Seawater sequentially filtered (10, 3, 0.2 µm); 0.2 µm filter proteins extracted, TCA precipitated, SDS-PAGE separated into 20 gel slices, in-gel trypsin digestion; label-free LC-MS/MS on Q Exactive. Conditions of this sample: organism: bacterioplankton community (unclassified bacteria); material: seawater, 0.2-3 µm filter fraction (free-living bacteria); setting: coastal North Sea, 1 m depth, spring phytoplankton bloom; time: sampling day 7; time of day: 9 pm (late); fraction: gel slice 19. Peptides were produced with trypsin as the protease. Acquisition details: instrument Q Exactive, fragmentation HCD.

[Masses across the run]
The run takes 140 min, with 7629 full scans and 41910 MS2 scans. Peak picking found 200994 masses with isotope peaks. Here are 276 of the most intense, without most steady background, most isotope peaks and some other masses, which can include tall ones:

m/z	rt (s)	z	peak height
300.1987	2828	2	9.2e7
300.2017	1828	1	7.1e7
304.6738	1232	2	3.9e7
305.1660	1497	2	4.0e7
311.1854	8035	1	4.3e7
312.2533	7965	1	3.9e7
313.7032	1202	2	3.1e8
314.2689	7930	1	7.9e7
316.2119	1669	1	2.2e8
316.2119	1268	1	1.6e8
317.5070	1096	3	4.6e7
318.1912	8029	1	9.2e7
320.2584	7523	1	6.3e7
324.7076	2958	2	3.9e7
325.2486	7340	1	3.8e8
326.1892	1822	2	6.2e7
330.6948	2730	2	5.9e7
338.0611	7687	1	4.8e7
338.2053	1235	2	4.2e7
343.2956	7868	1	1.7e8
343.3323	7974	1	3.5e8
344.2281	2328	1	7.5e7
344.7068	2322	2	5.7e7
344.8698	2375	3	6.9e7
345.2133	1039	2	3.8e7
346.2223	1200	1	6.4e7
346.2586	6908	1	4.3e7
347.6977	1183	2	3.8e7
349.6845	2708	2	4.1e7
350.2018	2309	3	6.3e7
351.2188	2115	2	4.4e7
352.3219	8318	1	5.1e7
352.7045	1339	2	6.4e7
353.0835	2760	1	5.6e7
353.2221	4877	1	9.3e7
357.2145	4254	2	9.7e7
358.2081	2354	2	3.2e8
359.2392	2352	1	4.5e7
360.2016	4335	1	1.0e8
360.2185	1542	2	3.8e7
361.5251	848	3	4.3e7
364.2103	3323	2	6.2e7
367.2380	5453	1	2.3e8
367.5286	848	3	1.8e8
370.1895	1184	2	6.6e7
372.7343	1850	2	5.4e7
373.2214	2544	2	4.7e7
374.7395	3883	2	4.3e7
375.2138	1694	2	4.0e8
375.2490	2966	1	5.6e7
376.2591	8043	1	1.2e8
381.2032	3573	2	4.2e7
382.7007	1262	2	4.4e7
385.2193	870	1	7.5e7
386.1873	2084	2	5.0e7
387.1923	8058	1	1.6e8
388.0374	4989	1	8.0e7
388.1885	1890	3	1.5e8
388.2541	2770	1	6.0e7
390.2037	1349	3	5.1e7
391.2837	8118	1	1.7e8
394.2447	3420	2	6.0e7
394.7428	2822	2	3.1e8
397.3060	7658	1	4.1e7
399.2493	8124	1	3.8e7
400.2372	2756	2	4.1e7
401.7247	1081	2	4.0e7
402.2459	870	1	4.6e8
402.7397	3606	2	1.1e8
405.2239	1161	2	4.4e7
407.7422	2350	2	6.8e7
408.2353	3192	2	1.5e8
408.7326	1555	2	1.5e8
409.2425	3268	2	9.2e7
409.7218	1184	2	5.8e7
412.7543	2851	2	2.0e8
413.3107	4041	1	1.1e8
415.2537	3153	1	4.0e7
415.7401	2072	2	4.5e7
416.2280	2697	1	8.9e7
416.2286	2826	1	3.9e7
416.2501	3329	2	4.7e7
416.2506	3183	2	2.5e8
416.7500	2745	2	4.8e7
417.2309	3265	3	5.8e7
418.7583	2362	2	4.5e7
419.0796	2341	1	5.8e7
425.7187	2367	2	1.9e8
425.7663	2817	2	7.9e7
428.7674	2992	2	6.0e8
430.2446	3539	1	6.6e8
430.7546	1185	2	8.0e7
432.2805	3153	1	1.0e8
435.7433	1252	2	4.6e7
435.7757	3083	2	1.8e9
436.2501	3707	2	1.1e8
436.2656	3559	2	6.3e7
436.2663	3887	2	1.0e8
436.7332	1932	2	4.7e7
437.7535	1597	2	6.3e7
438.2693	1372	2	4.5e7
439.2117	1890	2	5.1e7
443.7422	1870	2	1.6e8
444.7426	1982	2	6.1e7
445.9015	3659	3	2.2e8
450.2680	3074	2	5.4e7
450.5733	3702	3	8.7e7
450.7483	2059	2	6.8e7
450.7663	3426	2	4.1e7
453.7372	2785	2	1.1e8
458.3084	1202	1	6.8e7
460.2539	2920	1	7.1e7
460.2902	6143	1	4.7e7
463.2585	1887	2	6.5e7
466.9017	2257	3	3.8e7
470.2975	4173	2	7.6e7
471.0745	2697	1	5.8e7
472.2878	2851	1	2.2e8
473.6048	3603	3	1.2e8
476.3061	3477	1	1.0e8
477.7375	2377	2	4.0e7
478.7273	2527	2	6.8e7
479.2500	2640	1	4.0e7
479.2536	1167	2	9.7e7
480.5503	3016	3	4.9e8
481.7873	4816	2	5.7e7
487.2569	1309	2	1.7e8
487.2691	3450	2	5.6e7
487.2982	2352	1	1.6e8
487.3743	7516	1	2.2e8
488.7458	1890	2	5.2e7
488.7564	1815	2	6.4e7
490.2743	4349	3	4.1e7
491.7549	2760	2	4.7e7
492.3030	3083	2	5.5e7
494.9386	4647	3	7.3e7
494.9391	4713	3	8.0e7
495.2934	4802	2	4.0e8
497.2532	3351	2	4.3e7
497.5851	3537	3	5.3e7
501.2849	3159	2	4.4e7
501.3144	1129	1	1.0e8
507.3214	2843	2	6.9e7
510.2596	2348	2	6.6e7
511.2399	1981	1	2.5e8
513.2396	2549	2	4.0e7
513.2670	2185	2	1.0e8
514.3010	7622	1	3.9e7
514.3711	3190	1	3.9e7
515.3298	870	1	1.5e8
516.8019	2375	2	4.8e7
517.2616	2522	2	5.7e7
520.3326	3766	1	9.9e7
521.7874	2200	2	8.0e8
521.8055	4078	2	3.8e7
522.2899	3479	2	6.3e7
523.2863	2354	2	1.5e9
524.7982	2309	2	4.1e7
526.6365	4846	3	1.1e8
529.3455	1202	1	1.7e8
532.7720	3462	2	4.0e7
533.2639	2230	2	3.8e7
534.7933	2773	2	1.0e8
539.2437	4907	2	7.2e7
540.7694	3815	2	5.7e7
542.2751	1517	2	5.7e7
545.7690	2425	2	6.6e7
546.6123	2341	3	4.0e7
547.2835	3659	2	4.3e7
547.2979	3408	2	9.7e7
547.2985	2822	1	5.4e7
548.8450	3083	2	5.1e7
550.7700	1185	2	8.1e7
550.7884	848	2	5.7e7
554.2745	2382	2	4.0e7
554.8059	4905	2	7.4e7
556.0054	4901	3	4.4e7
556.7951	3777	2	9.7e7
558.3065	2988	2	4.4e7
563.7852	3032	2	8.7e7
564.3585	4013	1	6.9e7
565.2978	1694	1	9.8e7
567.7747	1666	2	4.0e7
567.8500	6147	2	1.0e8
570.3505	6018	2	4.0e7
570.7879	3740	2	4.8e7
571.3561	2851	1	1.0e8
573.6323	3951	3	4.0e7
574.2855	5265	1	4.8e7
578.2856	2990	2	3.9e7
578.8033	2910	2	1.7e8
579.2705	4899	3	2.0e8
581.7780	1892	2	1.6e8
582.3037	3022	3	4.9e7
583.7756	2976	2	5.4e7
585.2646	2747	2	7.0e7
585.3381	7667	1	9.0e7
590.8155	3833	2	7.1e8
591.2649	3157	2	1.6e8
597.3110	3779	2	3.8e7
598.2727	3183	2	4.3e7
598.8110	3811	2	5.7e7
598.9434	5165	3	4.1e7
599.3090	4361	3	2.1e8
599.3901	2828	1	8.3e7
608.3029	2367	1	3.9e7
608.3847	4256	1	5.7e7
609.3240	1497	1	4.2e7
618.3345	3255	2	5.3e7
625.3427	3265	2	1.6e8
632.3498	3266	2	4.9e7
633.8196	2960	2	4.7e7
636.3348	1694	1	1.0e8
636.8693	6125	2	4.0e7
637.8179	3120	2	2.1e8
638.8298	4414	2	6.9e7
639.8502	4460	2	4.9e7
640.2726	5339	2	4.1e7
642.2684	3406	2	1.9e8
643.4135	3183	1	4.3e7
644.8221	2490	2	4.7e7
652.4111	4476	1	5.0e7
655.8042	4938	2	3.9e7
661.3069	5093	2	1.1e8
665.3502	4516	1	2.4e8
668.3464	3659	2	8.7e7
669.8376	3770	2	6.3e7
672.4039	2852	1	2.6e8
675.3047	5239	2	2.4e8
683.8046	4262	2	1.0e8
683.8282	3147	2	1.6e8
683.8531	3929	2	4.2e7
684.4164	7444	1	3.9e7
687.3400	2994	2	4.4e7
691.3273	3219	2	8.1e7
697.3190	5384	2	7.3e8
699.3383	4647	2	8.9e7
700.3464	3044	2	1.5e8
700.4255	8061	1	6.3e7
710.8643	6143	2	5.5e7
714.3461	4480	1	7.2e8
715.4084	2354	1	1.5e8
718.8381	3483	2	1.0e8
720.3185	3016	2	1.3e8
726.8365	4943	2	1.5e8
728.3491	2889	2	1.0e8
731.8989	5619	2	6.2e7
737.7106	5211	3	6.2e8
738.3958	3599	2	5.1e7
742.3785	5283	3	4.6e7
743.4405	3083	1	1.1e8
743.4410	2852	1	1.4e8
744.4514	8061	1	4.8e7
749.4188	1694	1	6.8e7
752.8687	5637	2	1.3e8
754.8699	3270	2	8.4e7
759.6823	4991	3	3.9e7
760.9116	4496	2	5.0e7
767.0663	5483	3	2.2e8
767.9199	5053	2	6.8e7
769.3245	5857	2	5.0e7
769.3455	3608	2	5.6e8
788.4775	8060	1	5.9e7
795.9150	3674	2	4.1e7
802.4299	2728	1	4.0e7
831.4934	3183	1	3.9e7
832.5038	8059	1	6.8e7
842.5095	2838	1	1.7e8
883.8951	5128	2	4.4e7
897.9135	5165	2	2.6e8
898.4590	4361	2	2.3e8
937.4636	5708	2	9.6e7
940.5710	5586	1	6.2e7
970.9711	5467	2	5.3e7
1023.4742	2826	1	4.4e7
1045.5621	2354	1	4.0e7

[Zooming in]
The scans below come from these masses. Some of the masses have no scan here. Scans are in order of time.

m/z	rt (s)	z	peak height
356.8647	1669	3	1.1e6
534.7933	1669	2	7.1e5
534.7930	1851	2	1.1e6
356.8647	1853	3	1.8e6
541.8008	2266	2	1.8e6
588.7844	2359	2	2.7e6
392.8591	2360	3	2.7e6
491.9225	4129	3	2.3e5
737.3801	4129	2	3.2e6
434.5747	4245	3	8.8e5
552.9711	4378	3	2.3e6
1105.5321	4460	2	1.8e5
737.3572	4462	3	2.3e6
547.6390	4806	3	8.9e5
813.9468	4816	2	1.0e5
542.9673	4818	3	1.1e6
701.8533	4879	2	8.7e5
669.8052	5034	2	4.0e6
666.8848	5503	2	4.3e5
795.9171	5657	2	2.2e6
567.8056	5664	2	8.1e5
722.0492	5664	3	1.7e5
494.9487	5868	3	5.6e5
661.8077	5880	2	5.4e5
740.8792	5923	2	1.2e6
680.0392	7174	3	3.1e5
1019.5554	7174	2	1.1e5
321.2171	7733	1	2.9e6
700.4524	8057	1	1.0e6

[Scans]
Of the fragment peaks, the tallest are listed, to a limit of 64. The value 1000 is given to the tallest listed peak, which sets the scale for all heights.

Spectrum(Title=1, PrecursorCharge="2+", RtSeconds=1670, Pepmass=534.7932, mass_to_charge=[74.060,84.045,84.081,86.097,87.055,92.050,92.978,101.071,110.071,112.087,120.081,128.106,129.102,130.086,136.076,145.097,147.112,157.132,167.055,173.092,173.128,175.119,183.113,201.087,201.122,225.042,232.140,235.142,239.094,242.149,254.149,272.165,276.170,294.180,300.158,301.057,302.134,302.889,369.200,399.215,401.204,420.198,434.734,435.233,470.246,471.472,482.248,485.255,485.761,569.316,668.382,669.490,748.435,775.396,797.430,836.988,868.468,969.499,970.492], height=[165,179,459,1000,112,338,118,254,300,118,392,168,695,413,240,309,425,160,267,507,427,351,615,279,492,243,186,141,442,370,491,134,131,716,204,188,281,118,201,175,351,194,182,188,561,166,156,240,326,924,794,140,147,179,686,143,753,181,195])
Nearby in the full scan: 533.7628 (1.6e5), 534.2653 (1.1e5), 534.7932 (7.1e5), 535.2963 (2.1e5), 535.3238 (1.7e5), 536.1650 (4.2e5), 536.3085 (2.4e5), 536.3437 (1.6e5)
Rank 1: VTAEVVTHGR
Reliability: very strong, 99%
Ion assignments:
mz,ion
74.06,immonium T
84.05,immonium E-H2O
110.07,immonium H
112.09,immonium R-NH3
145.10,int. TA-CO
173.09,int. TA
173.13,a2
175.12,y1
183.11,b2-H2O
201.09,int. AE
201.12,b2
232.14,y2
254.15,b3-H2O
272.17,b3
300.16,int. AEV
302.13,int. TAE
369.20,y3
399.22,y7++
401.20,b4
434.73,y8++
435.23,y8++ iso1
470.25,y4
485.26,y9++
569.32,y5
668.38,y6
797.43,y7
868.47,y8
969.50,y9

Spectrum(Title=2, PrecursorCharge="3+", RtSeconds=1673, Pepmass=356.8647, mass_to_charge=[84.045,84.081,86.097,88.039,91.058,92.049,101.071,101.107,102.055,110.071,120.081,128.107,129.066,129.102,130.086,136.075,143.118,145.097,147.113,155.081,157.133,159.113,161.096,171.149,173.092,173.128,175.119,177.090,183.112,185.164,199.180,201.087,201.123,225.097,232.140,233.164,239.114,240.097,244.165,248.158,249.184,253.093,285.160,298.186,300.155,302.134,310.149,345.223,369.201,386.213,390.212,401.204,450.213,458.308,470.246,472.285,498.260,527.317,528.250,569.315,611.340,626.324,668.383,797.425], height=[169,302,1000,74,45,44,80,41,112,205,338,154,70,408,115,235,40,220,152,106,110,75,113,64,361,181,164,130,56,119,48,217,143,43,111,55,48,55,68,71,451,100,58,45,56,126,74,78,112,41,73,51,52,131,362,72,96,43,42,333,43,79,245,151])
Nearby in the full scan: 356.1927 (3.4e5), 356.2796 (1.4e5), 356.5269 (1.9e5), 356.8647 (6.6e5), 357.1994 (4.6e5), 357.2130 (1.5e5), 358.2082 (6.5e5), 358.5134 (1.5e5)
The same neutral mass as scan 1, in a different charge state and at about the same time. Recurring here: scan 1's b4, y1, y2, y3, y4, y5, y6 and y7.
Rank 1: VTAEVVTHGR
Reliability: very strong, 99%
Ion assignments:
mz,ion
84.05,immonium E-H2O
102.06,immonium E
110.07,immonium H
173.13,a2
175.12,y1
183.11,b2-H2O
201.12,b2
232.14,y2
244.17,a3
285.16,y5++
300.16,int. AEV
302.13,int. TAE
369.20,y3
390.21,y7-H2O++
401.20,b4
470.25,y4
569.32,y5
668.38,y6
797.43,y7

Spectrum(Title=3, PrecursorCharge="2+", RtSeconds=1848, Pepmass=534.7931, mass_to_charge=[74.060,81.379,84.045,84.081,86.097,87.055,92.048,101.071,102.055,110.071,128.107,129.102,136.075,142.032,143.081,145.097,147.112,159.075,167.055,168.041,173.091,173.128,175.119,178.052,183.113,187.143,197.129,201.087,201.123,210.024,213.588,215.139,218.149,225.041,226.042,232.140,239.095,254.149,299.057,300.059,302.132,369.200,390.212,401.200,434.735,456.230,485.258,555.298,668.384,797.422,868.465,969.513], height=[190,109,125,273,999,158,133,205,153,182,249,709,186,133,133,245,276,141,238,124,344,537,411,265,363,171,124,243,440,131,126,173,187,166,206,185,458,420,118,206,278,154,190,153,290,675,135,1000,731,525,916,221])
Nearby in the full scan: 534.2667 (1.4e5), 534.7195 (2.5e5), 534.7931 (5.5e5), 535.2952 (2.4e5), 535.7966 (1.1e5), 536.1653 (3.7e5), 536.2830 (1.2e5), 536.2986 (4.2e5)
The same precursor as scan 1, but 3 min later. Shared peaks include scan 1's y2, y3, y6, y7, y8, y8++, y9 and y9++.
Rank 1: VTAEVVTHGR
Reliability: very strong, 99%
Ion assignments:
mz,ion
74.06,immonium T
84.05,immonium E-H2O
102.06,immonium E
110.07,immonium H
173.13,a2
175.12,y1
183.11,b2-H2O
201.12,b2
232.14,y2
254.15,b3-H2O
302.13,int. TAE
369.20,y3
390.21,y7-H2O++
401.20,b4
434.74,y8++
485.26,y9++
668.38,y6
797.42,y7
868.47,y8
969.51,y9

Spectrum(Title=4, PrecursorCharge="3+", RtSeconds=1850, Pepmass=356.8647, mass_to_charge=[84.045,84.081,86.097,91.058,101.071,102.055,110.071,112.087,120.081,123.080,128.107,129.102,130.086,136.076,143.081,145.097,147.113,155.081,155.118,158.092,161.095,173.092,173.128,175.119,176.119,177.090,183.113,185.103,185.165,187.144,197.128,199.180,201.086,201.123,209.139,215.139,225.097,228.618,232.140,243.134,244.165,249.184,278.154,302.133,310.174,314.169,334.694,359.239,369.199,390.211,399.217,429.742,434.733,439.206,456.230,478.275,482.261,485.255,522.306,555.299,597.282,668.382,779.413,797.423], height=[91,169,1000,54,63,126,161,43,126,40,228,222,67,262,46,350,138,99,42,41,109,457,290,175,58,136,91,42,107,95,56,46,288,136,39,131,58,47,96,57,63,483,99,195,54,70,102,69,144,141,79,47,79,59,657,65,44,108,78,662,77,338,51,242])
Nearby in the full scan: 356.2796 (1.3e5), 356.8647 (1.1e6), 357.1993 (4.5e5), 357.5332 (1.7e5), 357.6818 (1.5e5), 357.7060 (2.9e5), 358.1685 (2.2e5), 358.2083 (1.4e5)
Same precursor as scan 2, but 3 min later. The peaks in common include that scan's b2, y1, y2, y3, y6 and y7.
Rank 1: VTAEVVTHGR
Reliability: very strong, 99%
Ion assignments:
mz,ion
84.05,immonium E-H2O
102.06,immonium E
110.07,immonium H
112.09,immonium R-NH3
158.09,y1-NH3
173.13,a2
175.12,y1
183.11,b2-H2O
185.10,y3++
201.12,b2
232.14,y2
244.17,a3
302.13,int. TAE
334.69,y6++
369.20,y3
390.21,y7-H2O++
399.22,y7++
434.73,y8++
482.26,b5-H2O
485.26,y9++
668.38,y6
779.41,y7-H2O
797.42,y7

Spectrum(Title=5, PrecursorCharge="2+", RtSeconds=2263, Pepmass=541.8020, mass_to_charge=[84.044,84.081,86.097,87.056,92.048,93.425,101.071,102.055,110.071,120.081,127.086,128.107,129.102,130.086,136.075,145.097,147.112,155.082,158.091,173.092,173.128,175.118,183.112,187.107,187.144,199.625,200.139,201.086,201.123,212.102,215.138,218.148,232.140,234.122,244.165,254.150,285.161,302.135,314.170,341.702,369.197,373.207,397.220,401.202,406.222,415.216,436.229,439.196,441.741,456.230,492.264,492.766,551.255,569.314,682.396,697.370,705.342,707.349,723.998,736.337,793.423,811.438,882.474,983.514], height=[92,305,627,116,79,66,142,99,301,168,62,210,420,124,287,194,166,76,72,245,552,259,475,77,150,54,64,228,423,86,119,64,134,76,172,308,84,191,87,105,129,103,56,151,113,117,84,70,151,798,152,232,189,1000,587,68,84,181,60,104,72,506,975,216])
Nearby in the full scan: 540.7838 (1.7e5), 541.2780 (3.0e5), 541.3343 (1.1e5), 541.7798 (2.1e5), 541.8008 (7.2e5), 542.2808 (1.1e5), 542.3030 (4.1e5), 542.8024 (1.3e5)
Rank 1: none found

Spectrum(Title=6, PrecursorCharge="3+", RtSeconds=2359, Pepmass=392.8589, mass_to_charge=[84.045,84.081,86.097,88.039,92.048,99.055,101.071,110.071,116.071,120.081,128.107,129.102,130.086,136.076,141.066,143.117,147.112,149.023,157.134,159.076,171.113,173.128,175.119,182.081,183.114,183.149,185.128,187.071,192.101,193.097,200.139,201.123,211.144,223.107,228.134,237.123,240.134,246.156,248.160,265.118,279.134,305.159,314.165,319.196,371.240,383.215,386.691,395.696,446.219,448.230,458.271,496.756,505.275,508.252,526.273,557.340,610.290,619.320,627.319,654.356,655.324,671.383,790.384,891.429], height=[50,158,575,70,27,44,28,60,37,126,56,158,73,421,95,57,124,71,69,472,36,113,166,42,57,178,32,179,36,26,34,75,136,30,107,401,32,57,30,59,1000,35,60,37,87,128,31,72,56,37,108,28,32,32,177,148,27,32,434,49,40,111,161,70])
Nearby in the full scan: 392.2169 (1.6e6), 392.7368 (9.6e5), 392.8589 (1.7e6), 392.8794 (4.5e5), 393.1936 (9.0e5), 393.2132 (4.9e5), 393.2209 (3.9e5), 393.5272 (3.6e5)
Rank 1: DAVTYTE[Methyl]HAR
Reliability: strong, 90%
Ion assignments:
mz,ion
88.04,a1
110.07,immonium H
136.08,immonium Y
159.08,a2
175.12,y1
187.07,b2
246.16,y2
305.16,y5-H2O++
314.17,y5++
383.22,y3
386.69,y6-H2O++
395.70,y6++
446.22,y7++
526.27,y4
610.29,y5-NH3
627.32,y5
790.38,y6
891.43,y7

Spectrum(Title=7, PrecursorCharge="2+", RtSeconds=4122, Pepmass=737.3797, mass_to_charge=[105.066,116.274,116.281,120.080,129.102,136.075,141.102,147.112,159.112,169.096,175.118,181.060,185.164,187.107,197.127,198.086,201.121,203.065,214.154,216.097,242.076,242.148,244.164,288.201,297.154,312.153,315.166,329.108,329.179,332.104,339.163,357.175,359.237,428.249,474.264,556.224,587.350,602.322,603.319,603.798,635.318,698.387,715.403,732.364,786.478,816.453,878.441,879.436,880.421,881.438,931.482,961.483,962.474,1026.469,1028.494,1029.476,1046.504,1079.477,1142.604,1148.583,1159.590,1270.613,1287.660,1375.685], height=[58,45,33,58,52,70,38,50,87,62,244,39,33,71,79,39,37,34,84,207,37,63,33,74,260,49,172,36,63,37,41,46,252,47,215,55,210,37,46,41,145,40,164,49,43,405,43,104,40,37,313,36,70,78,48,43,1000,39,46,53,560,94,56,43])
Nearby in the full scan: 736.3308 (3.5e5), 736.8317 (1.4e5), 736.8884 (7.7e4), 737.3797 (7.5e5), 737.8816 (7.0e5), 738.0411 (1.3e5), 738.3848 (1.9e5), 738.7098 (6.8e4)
Rank 1: VSQLDDTQLDAIR
Reliability: very strong, 99%
Ion assignments:
mz,ion
159.11,a2
169.10,b2-H2O
175.12,y1
187.11,b2
198.09,int. SQ-H2O
214.15,int. QL-CO
216.10,int. SQ
242.15,int. QL
288.20,y2
297.15,b3-H2O
315.17,b3
329.18,int. SQL
357.18,int. QLD
359.24,y3
428.25,b4
474.26,y4
587.35,y5
635.32,y11-H2O++
698.39,y6-NH3
715.40,y6
816.45,y7
931.48,y8
1028.49,y9-H2O
1029.48,y9-NH3
1046.50,y9
1159.59,y10
1270.61,y11-NH3
1287.66,y11

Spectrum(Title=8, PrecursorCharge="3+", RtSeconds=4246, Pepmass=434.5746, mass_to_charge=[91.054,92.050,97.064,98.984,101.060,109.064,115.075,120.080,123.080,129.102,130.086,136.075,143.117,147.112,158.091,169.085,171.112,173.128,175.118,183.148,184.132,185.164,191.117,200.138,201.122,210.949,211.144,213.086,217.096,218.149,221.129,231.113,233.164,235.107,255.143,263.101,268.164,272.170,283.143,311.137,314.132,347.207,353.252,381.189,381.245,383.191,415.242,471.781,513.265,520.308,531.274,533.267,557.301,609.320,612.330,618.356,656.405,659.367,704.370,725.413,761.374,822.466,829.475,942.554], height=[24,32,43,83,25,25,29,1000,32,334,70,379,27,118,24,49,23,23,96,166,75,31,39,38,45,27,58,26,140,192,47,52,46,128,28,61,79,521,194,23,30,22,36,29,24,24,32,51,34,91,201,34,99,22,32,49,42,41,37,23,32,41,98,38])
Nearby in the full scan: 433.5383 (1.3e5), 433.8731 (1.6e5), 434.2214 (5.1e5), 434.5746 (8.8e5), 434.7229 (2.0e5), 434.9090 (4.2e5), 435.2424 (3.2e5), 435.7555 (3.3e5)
Rank 1: FDPLGLKPTDAK
Reliability: very strong, 99%
Ion assignments:
mz,ion
120.08,immonium F
129.10,y1-H2O
130.09,y1-NH3
147.11,y1
200.14,y2-H2O
201.12,y2-NH3
218.15,y2
235.11,a2
263.10,b2
268.16,int. PLG
314.13,int. PTD
347.21,y10+++
381.25,int. PLGL
383.19,int. DPLG
415.24,y8++
471.78,y9++
513.27,y5-H2O
520.31,y10++
531.27,y5
659.37,y6
829.48,y8
942.55,y9

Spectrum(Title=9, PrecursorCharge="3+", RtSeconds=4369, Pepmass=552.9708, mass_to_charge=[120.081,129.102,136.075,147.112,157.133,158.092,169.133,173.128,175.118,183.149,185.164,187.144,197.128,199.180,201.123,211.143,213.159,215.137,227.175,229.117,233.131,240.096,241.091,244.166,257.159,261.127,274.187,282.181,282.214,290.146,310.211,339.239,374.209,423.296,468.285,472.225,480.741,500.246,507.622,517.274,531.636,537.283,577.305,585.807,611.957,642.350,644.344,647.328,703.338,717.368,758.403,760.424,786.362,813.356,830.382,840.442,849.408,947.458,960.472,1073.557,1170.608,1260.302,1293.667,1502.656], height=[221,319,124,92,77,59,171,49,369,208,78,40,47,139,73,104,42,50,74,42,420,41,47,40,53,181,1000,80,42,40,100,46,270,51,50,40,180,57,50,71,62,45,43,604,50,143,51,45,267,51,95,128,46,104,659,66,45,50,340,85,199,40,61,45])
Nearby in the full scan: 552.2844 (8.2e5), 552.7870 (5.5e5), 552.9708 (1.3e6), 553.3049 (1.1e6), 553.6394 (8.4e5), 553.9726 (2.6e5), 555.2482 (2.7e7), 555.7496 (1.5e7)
Rank 1: M[Oxidation]LIIPIKD[Methyl]GENIDR
Reliability: moderate, 65%
Other contenders: M[Oxidation]LIIPIK[Methyl]DGENIDR (very weak, 25%)
The peaks do not settle the modification site.
Ion assignments (first sequence):
mz,ion
158.09,y1-NH3
175.12,y1
197.13,b2-CH4SO
233.13,a2
261.13,b2
290.15,y2
310.21,b3-CH4SO
339.24,int. PIK
374.21,b3
423.30,b4-CH4SO
472.23,y8-NH3++
480.74,y8++
500.25,y4-NH3
517.27,y4
531.64,p-CH4SO+++
537.28,y9++
585.81,y10++
642.35,y11++
703.34,y6
960.47,y8
1073.56,y9
1170.61,y10

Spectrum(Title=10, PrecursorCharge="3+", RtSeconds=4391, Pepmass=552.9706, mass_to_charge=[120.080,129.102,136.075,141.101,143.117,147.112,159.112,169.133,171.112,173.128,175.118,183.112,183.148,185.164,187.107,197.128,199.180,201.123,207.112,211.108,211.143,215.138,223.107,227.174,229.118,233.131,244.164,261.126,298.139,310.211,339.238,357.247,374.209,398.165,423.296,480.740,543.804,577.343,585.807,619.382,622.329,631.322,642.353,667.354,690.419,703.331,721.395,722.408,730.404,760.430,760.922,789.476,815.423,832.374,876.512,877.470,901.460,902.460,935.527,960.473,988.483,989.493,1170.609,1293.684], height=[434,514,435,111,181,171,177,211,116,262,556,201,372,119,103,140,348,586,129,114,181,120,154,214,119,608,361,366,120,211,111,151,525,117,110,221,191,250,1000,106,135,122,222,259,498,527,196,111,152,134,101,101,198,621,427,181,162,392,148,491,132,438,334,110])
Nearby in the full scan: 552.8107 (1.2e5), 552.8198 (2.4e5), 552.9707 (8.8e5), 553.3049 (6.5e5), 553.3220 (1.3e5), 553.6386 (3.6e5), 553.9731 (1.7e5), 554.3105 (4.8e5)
Rank 1: no reliable match

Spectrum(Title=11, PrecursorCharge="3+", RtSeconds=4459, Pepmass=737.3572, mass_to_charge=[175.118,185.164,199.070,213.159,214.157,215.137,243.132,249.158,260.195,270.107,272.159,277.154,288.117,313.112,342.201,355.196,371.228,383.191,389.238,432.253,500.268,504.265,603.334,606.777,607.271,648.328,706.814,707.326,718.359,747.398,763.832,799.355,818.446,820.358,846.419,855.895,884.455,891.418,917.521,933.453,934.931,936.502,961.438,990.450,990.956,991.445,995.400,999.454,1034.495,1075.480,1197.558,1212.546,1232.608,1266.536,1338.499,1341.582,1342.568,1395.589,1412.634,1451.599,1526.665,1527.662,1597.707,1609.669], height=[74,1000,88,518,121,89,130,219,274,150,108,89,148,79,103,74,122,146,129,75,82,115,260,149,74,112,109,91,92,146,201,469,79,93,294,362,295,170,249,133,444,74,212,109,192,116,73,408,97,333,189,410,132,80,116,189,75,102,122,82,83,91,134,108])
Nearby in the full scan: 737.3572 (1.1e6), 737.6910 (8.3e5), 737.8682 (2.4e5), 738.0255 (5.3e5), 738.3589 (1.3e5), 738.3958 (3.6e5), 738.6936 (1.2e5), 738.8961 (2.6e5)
Rank 1: VLESAVANAEHNEGADVDELK
Reliability: very strong, 99%
Ion assignments:
mz,ion
185.16,a2
213.16,b2
215.14,int. LE-CO
243.13,int. LE
260.20,y2
270.11,int. ESA-H2O
288.12,int. ESA
342.20,b3
371.23,y3-H2O
389.24,y3
500.27,b5
504.27,y4
603.33,y5
718.36,y6
846.42,y8
855.90,y16++
891.42,y17++
934.93,y18++
990.45,y19-H2O++
990.96,y19-H2O++ iso1
999.45,y19++

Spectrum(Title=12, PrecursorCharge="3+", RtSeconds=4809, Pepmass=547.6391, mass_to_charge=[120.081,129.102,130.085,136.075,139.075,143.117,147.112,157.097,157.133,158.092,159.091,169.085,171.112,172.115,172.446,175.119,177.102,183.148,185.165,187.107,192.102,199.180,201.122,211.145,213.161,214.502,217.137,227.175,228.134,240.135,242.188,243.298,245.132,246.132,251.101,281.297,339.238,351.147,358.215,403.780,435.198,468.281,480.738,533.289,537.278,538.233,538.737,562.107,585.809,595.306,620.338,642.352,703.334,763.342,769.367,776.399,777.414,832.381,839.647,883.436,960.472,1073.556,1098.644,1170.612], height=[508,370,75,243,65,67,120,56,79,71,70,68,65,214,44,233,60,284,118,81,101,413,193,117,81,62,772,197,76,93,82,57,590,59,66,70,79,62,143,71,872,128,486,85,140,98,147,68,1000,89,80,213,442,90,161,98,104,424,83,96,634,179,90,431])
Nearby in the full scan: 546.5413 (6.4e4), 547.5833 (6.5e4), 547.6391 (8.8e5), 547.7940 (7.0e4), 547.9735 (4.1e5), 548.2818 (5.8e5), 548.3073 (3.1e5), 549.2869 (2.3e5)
Rank 1: no confident match

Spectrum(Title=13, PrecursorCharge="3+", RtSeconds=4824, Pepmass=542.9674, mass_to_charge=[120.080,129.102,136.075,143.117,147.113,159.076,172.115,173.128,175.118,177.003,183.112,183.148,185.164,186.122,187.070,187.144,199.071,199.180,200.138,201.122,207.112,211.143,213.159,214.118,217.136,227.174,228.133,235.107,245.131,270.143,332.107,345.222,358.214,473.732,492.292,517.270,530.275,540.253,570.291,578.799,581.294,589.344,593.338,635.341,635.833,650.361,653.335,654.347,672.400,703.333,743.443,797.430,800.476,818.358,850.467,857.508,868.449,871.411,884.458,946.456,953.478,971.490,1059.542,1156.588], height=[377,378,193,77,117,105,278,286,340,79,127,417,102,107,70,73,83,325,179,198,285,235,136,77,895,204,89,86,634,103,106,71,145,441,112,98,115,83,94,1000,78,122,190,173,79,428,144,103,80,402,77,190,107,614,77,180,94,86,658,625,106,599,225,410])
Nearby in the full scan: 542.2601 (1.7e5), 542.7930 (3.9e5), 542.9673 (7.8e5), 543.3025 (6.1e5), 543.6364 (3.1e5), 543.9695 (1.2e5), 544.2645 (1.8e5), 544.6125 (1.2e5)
Rank 1: MLIIPIKDGENIDR
Reliability: very strong, 99%
Ion assignments:
mz,ion
159.08,int. GE-CO
175.12,y1
183.15,int. IP-CO
187.07,int. GE
199.18,int. LI-CO
200.14,int. NI-CO
211.14,int. IP
217.14,a2
227.17,int. LI
228.13,int. NI
245.13,b2
358.21,b3
473.73,y8++
517.27,y4
530.28,y9++
570.29,y10-NH3++
578.80,y10++
635.34,y11++
703.33,y6
818.36,y7
946.46,y8
1059.54,y9
1156.59,y10

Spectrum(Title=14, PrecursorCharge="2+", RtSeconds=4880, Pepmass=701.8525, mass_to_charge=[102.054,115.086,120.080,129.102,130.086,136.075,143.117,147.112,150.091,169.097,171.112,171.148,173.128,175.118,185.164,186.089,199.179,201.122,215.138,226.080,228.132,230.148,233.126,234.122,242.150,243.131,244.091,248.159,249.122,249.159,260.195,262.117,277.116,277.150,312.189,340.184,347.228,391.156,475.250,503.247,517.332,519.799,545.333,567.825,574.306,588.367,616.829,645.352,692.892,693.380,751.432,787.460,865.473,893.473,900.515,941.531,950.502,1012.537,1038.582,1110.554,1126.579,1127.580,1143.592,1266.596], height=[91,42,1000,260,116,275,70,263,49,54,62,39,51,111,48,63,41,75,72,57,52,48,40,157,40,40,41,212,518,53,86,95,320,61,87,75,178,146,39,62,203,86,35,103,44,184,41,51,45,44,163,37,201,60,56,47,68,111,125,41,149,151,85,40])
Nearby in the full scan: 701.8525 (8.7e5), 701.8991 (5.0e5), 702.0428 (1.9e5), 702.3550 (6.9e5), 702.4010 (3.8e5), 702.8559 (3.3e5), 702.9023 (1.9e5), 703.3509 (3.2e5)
Rank 1: FENFNYAGIVTK
Reliability: very strong, 99%
Ion assignments:
mz,ion
102.05,immonium E
120.08,immonium F
129.10,y1-H2O
130.09,y1-NH3
136.08,immonium Y
143.12,int. GI-CO
147.11,y1
171.11,int. GI
173.13,int. VT-CO
201.12,int. VT
226.08,int. EN-H2O
230.15,y2-H2O
234.12,int. NF-CO
242.15,int. AGI
244.09,int. EN
248.16,y2
249.12,a2
262.12,int. NF
277.12,b2
347.23,y3
391.16,b3
517.33,y5
588.37,y6
751.43,y7
865.47,y8
1012.54,y9
1126.58,y10
1127.58,y10 iso1

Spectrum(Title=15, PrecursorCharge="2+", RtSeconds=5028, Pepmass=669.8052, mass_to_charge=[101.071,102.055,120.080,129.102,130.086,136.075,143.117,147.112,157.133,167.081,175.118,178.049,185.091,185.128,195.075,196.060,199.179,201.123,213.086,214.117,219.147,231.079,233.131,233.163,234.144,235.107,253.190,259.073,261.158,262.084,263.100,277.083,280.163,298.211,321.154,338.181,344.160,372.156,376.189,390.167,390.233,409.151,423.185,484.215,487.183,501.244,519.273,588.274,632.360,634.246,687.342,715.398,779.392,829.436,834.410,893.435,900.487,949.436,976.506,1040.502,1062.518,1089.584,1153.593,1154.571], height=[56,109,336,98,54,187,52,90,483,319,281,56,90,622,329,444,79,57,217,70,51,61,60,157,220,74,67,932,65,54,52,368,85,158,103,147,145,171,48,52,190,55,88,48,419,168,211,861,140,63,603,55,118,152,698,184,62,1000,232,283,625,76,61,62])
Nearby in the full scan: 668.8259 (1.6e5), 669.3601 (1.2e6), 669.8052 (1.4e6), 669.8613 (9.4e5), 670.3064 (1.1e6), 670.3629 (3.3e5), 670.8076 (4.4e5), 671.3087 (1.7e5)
Rank 1: EM[Oxidation]IDFVSYYR
Reliability: very strong, 99%
Ion assignments:
mz,ion
102.06,a1
120.08,immonium F
136.08,immonium Y
175.12,y1
213.09,b2-CH4SO
235.11,int. DF-CO
259.07,b2-H2O
263.10,int. DF
277.08,b2
321.15,y2-NH3
338.18,y2
372.16,b3-H2O
390.17,b3
484.22,y3-NH3
487.18,b4-H2O
501.24,y3
588.27,y4
634.25,b5-H2O
687.34,y5
834.41,y6
949.44,y7
1062.52,y8

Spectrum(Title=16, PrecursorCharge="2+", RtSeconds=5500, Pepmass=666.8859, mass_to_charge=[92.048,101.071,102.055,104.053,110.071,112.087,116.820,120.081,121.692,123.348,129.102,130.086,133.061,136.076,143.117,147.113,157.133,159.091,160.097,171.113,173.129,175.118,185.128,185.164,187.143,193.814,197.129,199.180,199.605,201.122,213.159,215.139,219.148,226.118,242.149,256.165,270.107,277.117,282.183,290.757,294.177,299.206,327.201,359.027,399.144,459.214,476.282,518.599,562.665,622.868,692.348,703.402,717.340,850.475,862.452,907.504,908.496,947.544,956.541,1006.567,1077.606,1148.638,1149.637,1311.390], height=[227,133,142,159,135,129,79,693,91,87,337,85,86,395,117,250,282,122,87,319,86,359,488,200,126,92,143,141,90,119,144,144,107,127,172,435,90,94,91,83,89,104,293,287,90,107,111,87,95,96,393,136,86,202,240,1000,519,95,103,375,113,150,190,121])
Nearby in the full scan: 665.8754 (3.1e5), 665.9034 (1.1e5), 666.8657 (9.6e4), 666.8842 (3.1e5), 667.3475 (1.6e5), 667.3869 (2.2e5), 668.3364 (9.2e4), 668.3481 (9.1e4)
Rank 1: ALAAVGFNITSIR
Reliability: very strong, 99%
Ion assignments:
mz,ion
112.09,immonium R-NH3
120.08,immonium F
157.13,a2
175.12,y1
185.13,b2
242.15,int. AAV
256.17,b3
299.21,a4
327.20,b4
476.28,y4
703.40,y6
850.48,y7
907.50,y8
1006.57,y9
1077.61,y10
1148.64,y11
1149.64,y11 iso1

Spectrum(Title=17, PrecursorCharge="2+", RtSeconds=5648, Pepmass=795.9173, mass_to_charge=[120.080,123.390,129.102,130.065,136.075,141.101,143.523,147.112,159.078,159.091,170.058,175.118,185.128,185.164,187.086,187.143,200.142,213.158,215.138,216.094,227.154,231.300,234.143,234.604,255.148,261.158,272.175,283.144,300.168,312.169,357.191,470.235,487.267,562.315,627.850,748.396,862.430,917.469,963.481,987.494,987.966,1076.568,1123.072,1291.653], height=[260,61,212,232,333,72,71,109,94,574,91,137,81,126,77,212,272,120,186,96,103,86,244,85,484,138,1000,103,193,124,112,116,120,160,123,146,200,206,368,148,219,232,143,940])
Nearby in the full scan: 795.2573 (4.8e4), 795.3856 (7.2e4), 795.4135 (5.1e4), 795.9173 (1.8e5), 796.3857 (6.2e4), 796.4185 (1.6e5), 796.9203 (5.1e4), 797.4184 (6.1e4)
Rank 1: WLGGTLTNWKTVSQ
Reliability: very strong, 99%
Ion assignments:
mz,ion
159.09,immonium W
187.14,int. TL-CO
215.14,int. TL
216.09,y2-H2O
272.18,a2
300.17,b2
357.19,b3
562.32,y5
748.40,y6
862.43,y7
963.48,y8
1076.57,y9
1291.65,y12

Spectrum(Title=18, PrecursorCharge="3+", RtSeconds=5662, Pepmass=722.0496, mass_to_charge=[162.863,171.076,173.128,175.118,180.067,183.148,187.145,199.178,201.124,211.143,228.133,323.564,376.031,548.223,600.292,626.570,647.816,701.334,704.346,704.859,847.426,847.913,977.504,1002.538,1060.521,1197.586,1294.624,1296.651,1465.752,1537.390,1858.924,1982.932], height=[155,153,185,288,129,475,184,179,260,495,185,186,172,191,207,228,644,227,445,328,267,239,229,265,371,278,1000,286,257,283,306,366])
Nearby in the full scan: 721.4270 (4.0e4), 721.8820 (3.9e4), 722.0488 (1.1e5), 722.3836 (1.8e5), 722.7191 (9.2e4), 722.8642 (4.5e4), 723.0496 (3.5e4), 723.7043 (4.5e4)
Rank 1: LPLFSAAGLPHNEIAAQVC[Carbamidomethyl]R
Reliability: strong, 90%
Ion assignments:
mz,ion
175.12,y1
183.15,a2
211.14,b2
228.13,int. QV
647.82,y11++
704.35,y6
847.43,y16++
977.50,y18++
1060.52,y9
1197.59,y10
1294.62,y11

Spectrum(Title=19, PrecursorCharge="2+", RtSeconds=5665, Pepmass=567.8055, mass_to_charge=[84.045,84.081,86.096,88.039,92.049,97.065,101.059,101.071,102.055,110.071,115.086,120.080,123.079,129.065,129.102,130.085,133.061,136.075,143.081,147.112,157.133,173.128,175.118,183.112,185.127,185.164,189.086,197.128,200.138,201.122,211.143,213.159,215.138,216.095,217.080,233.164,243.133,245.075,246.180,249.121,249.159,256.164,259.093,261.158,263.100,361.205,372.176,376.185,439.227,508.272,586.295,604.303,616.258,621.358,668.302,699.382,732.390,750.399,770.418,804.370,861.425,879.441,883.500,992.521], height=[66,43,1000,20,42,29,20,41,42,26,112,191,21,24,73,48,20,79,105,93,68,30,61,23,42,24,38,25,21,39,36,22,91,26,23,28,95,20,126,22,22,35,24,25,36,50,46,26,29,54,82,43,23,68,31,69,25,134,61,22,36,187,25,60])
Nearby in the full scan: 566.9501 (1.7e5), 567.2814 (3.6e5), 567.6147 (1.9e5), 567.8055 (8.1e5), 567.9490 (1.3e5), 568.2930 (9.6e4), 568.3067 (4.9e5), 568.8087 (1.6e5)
Rank 1: AAIEQ[Deamidated]LFDVK
Reliability: very strong, 99%
Ion assignments:
mz,ion
84.05,immonium E-H2O
84.08,immonium K-NH3
86.10,immonium L/I
88.04,immonium D
102.06,immonium E
115.09,a2
120.08,immonium F
129.10,y1-H2O
130.09,y1-NH3
143.08,b2
147.11,y1
157.13,int. AI-CO
185.13,int. AI
215.14,int. IE-CO
233.16,int. LF-CO
243.13,int. IE
246.18,y2
256.16,b3
259.09,int. EQ[Deamidated]
261.16,int. LF
263.10,int. FD
361.21,y3
372.18,int. IEQ[Deamidated]
376.19,int. LFD
508.27,y4
621.36,y5
732.39,y6-H2O
750.40,y6
861.43,y7-H2O
879.44,y7
992.52,y8

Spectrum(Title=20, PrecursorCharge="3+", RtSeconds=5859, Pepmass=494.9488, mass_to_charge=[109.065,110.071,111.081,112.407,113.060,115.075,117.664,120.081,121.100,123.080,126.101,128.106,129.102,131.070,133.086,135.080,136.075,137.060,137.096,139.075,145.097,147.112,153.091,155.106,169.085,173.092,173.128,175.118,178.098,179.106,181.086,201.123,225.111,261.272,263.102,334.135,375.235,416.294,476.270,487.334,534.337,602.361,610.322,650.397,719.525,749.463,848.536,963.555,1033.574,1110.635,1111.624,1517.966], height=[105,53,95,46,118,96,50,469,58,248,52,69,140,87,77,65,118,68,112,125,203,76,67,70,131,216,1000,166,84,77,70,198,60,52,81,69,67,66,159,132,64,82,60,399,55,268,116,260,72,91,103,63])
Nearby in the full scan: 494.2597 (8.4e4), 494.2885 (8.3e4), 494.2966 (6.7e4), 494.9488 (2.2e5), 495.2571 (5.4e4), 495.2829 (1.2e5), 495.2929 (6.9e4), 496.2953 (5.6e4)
Rank 1: TVVAM[Oxidation]DVVYALKR selected as M+2
Reliability: very strong, 99%
Ion assignments:
mz,ion
136.08,immonium Y
173.13,a2
175.12,y1
201.12,b2
375.24,y6++
416.29,y3
487.33,y4
650.40,y5
749.46,y6
848.54,y7
963.56,y8

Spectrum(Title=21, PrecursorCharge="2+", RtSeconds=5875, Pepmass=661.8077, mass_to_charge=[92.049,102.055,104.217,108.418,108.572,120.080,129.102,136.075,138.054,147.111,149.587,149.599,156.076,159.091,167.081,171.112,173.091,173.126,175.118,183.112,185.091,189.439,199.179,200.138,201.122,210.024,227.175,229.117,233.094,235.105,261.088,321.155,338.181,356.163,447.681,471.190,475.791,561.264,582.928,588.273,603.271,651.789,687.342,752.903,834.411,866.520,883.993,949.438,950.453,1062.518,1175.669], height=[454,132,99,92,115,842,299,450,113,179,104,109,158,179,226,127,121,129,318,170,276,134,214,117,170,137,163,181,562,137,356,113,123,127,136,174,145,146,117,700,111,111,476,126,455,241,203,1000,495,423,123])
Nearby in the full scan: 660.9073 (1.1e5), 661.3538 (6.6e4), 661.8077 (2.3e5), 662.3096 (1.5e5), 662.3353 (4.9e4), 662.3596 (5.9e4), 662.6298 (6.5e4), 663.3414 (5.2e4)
Relative to scan 15, this peptide measures about 16.00 Da lighter. The peaks in common include scan 15's y1, y2, y4, y5, y6, y7 and y8. Moved by the same mass: scan 15's b2 to 261.09.
Rank 1: EMIDFVSYYR
Reliability: very strong, 99%
Ion assignments:
mz,ion
102.06,a1
120.08,immonium F
136.08,immonium Y
175.12,y1
201.12,int. ID-CO
229.12,int. ID
233.09,a2
261.09,b2
321.16,y2-NH3
338.18,y2
356.16,b3-H2O
471.19,b4-H2O
588.27,y4
687.34,y5
834.41,y6
949.44,y7
1062.52,y8

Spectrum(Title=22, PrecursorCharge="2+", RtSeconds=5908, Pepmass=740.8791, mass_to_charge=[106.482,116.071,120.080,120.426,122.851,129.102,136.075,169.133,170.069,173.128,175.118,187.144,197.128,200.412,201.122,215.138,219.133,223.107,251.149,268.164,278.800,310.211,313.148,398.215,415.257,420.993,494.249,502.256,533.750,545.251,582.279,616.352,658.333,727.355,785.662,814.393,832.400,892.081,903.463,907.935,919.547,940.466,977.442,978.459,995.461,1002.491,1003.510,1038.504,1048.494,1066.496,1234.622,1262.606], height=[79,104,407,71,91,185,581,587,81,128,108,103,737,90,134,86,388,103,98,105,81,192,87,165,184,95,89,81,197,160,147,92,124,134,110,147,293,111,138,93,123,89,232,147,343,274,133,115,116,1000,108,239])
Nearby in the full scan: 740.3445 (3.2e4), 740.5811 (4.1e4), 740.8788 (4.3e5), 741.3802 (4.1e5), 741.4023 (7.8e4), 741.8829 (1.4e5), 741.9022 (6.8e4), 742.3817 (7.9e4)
Rank 1: IHFM[Oxidation]LSSYAPVIS
Reliability: very strong, 99%
Ion assignments:
mz,ion
120.08,immonium F
136.08,immonium Y
169.13,int. PV-CO
197.13,int. PV
201.12,y2-H2O
219.13,y2
251.15,b2
268.16,int. APV
310.21,int. PVI
398.22,b3
415.26,y4
533.75,b9++
545.25,b4
582.28,b10++
658.33,b5
727.36,b6-H2O
814.39,b7-H2O
832.40,b7
977.44,b8-H2O
995.46,b8
1038.50,a9
1048.49,b9-H2O
1066.50,b9
1234.62,a11
1262.61,b11

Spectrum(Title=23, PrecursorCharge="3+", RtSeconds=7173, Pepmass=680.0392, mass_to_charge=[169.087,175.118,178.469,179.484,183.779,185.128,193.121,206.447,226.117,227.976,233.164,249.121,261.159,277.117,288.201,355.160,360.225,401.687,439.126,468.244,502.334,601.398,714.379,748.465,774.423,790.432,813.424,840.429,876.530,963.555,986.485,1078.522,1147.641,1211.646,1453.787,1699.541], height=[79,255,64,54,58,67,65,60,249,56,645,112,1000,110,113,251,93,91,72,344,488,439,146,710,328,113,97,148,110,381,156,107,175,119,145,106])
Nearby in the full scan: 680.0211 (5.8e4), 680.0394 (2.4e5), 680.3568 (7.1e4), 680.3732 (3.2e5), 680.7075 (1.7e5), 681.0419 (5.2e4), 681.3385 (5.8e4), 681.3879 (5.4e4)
Rank 1: FLVPQELTM[Oxidation]TQFLSVIR
Reliability: very strong, 98%
Ion assignments:
mz,ion
175.12,y1
233.16,a2
261.16,b2
288.20,y2
355.16,int. PQE
360.23,b3
468.24,int. PQEL
714.38,b6
963.56,y8
1147.64,y10-CH4SO
1211.65,y10

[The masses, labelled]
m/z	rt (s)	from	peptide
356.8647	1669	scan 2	VTAEVVTHGR
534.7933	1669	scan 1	VTAEVVTHGR
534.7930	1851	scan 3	VTAEVVTHGR
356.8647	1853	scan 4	VTAEVVTHGR
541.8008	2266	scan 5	unknown
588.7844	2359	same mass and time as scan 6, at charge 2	DAVTYTE[Methyl]HAR
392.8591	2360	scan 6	DAVTYTE[Methyl]HAR
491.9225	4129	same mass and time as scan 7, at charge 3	VSQLDDTQLDAIR
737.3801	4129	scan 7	VSQLDDTQLDAIR
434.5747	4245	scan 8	FDPLGLKPTDAK
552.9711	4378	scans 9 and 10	M[Oxidation]LIIPIKD[Methyl]GENIDR (site uncertain)
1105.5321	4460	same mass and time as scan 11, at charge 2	VLESAVANAEHNEGADVDELK
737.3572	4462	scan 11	VLESAVANAEHNEGADVDELK
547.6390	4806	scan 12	unknown
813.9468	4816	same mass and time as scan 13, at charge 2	MLIIPIKDGENIDR
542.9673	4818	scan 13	MLIIPIKDGENIDR
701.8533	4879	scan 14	FENFNYAGIVTK
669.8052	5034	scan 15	EM[Oxidation]IDFVSYYR
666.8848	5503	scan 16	ALAAVGFNITSIR
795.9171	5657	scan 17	WLGGTLTNWKTVSQ
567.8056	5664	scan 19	AAIEQ[Deamidated]LFDVK
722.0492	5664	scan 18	LPLFSAAGLPHNEIAAQVC[Carbamidomethyl]R
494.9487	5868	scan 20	TVVAM[Oxidation]DVVYALKR selected as M+2
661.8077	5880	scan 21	EMIDFVSYYR
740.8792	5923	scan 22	IHFM[Oxidation]LSSYAPVIS
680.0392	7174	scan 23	FLVPQELTM[Oxidation]TQFLSVIR
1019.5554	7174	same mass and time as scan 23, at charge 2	FLVPQELTM[Oxidation]TQFLSVIR
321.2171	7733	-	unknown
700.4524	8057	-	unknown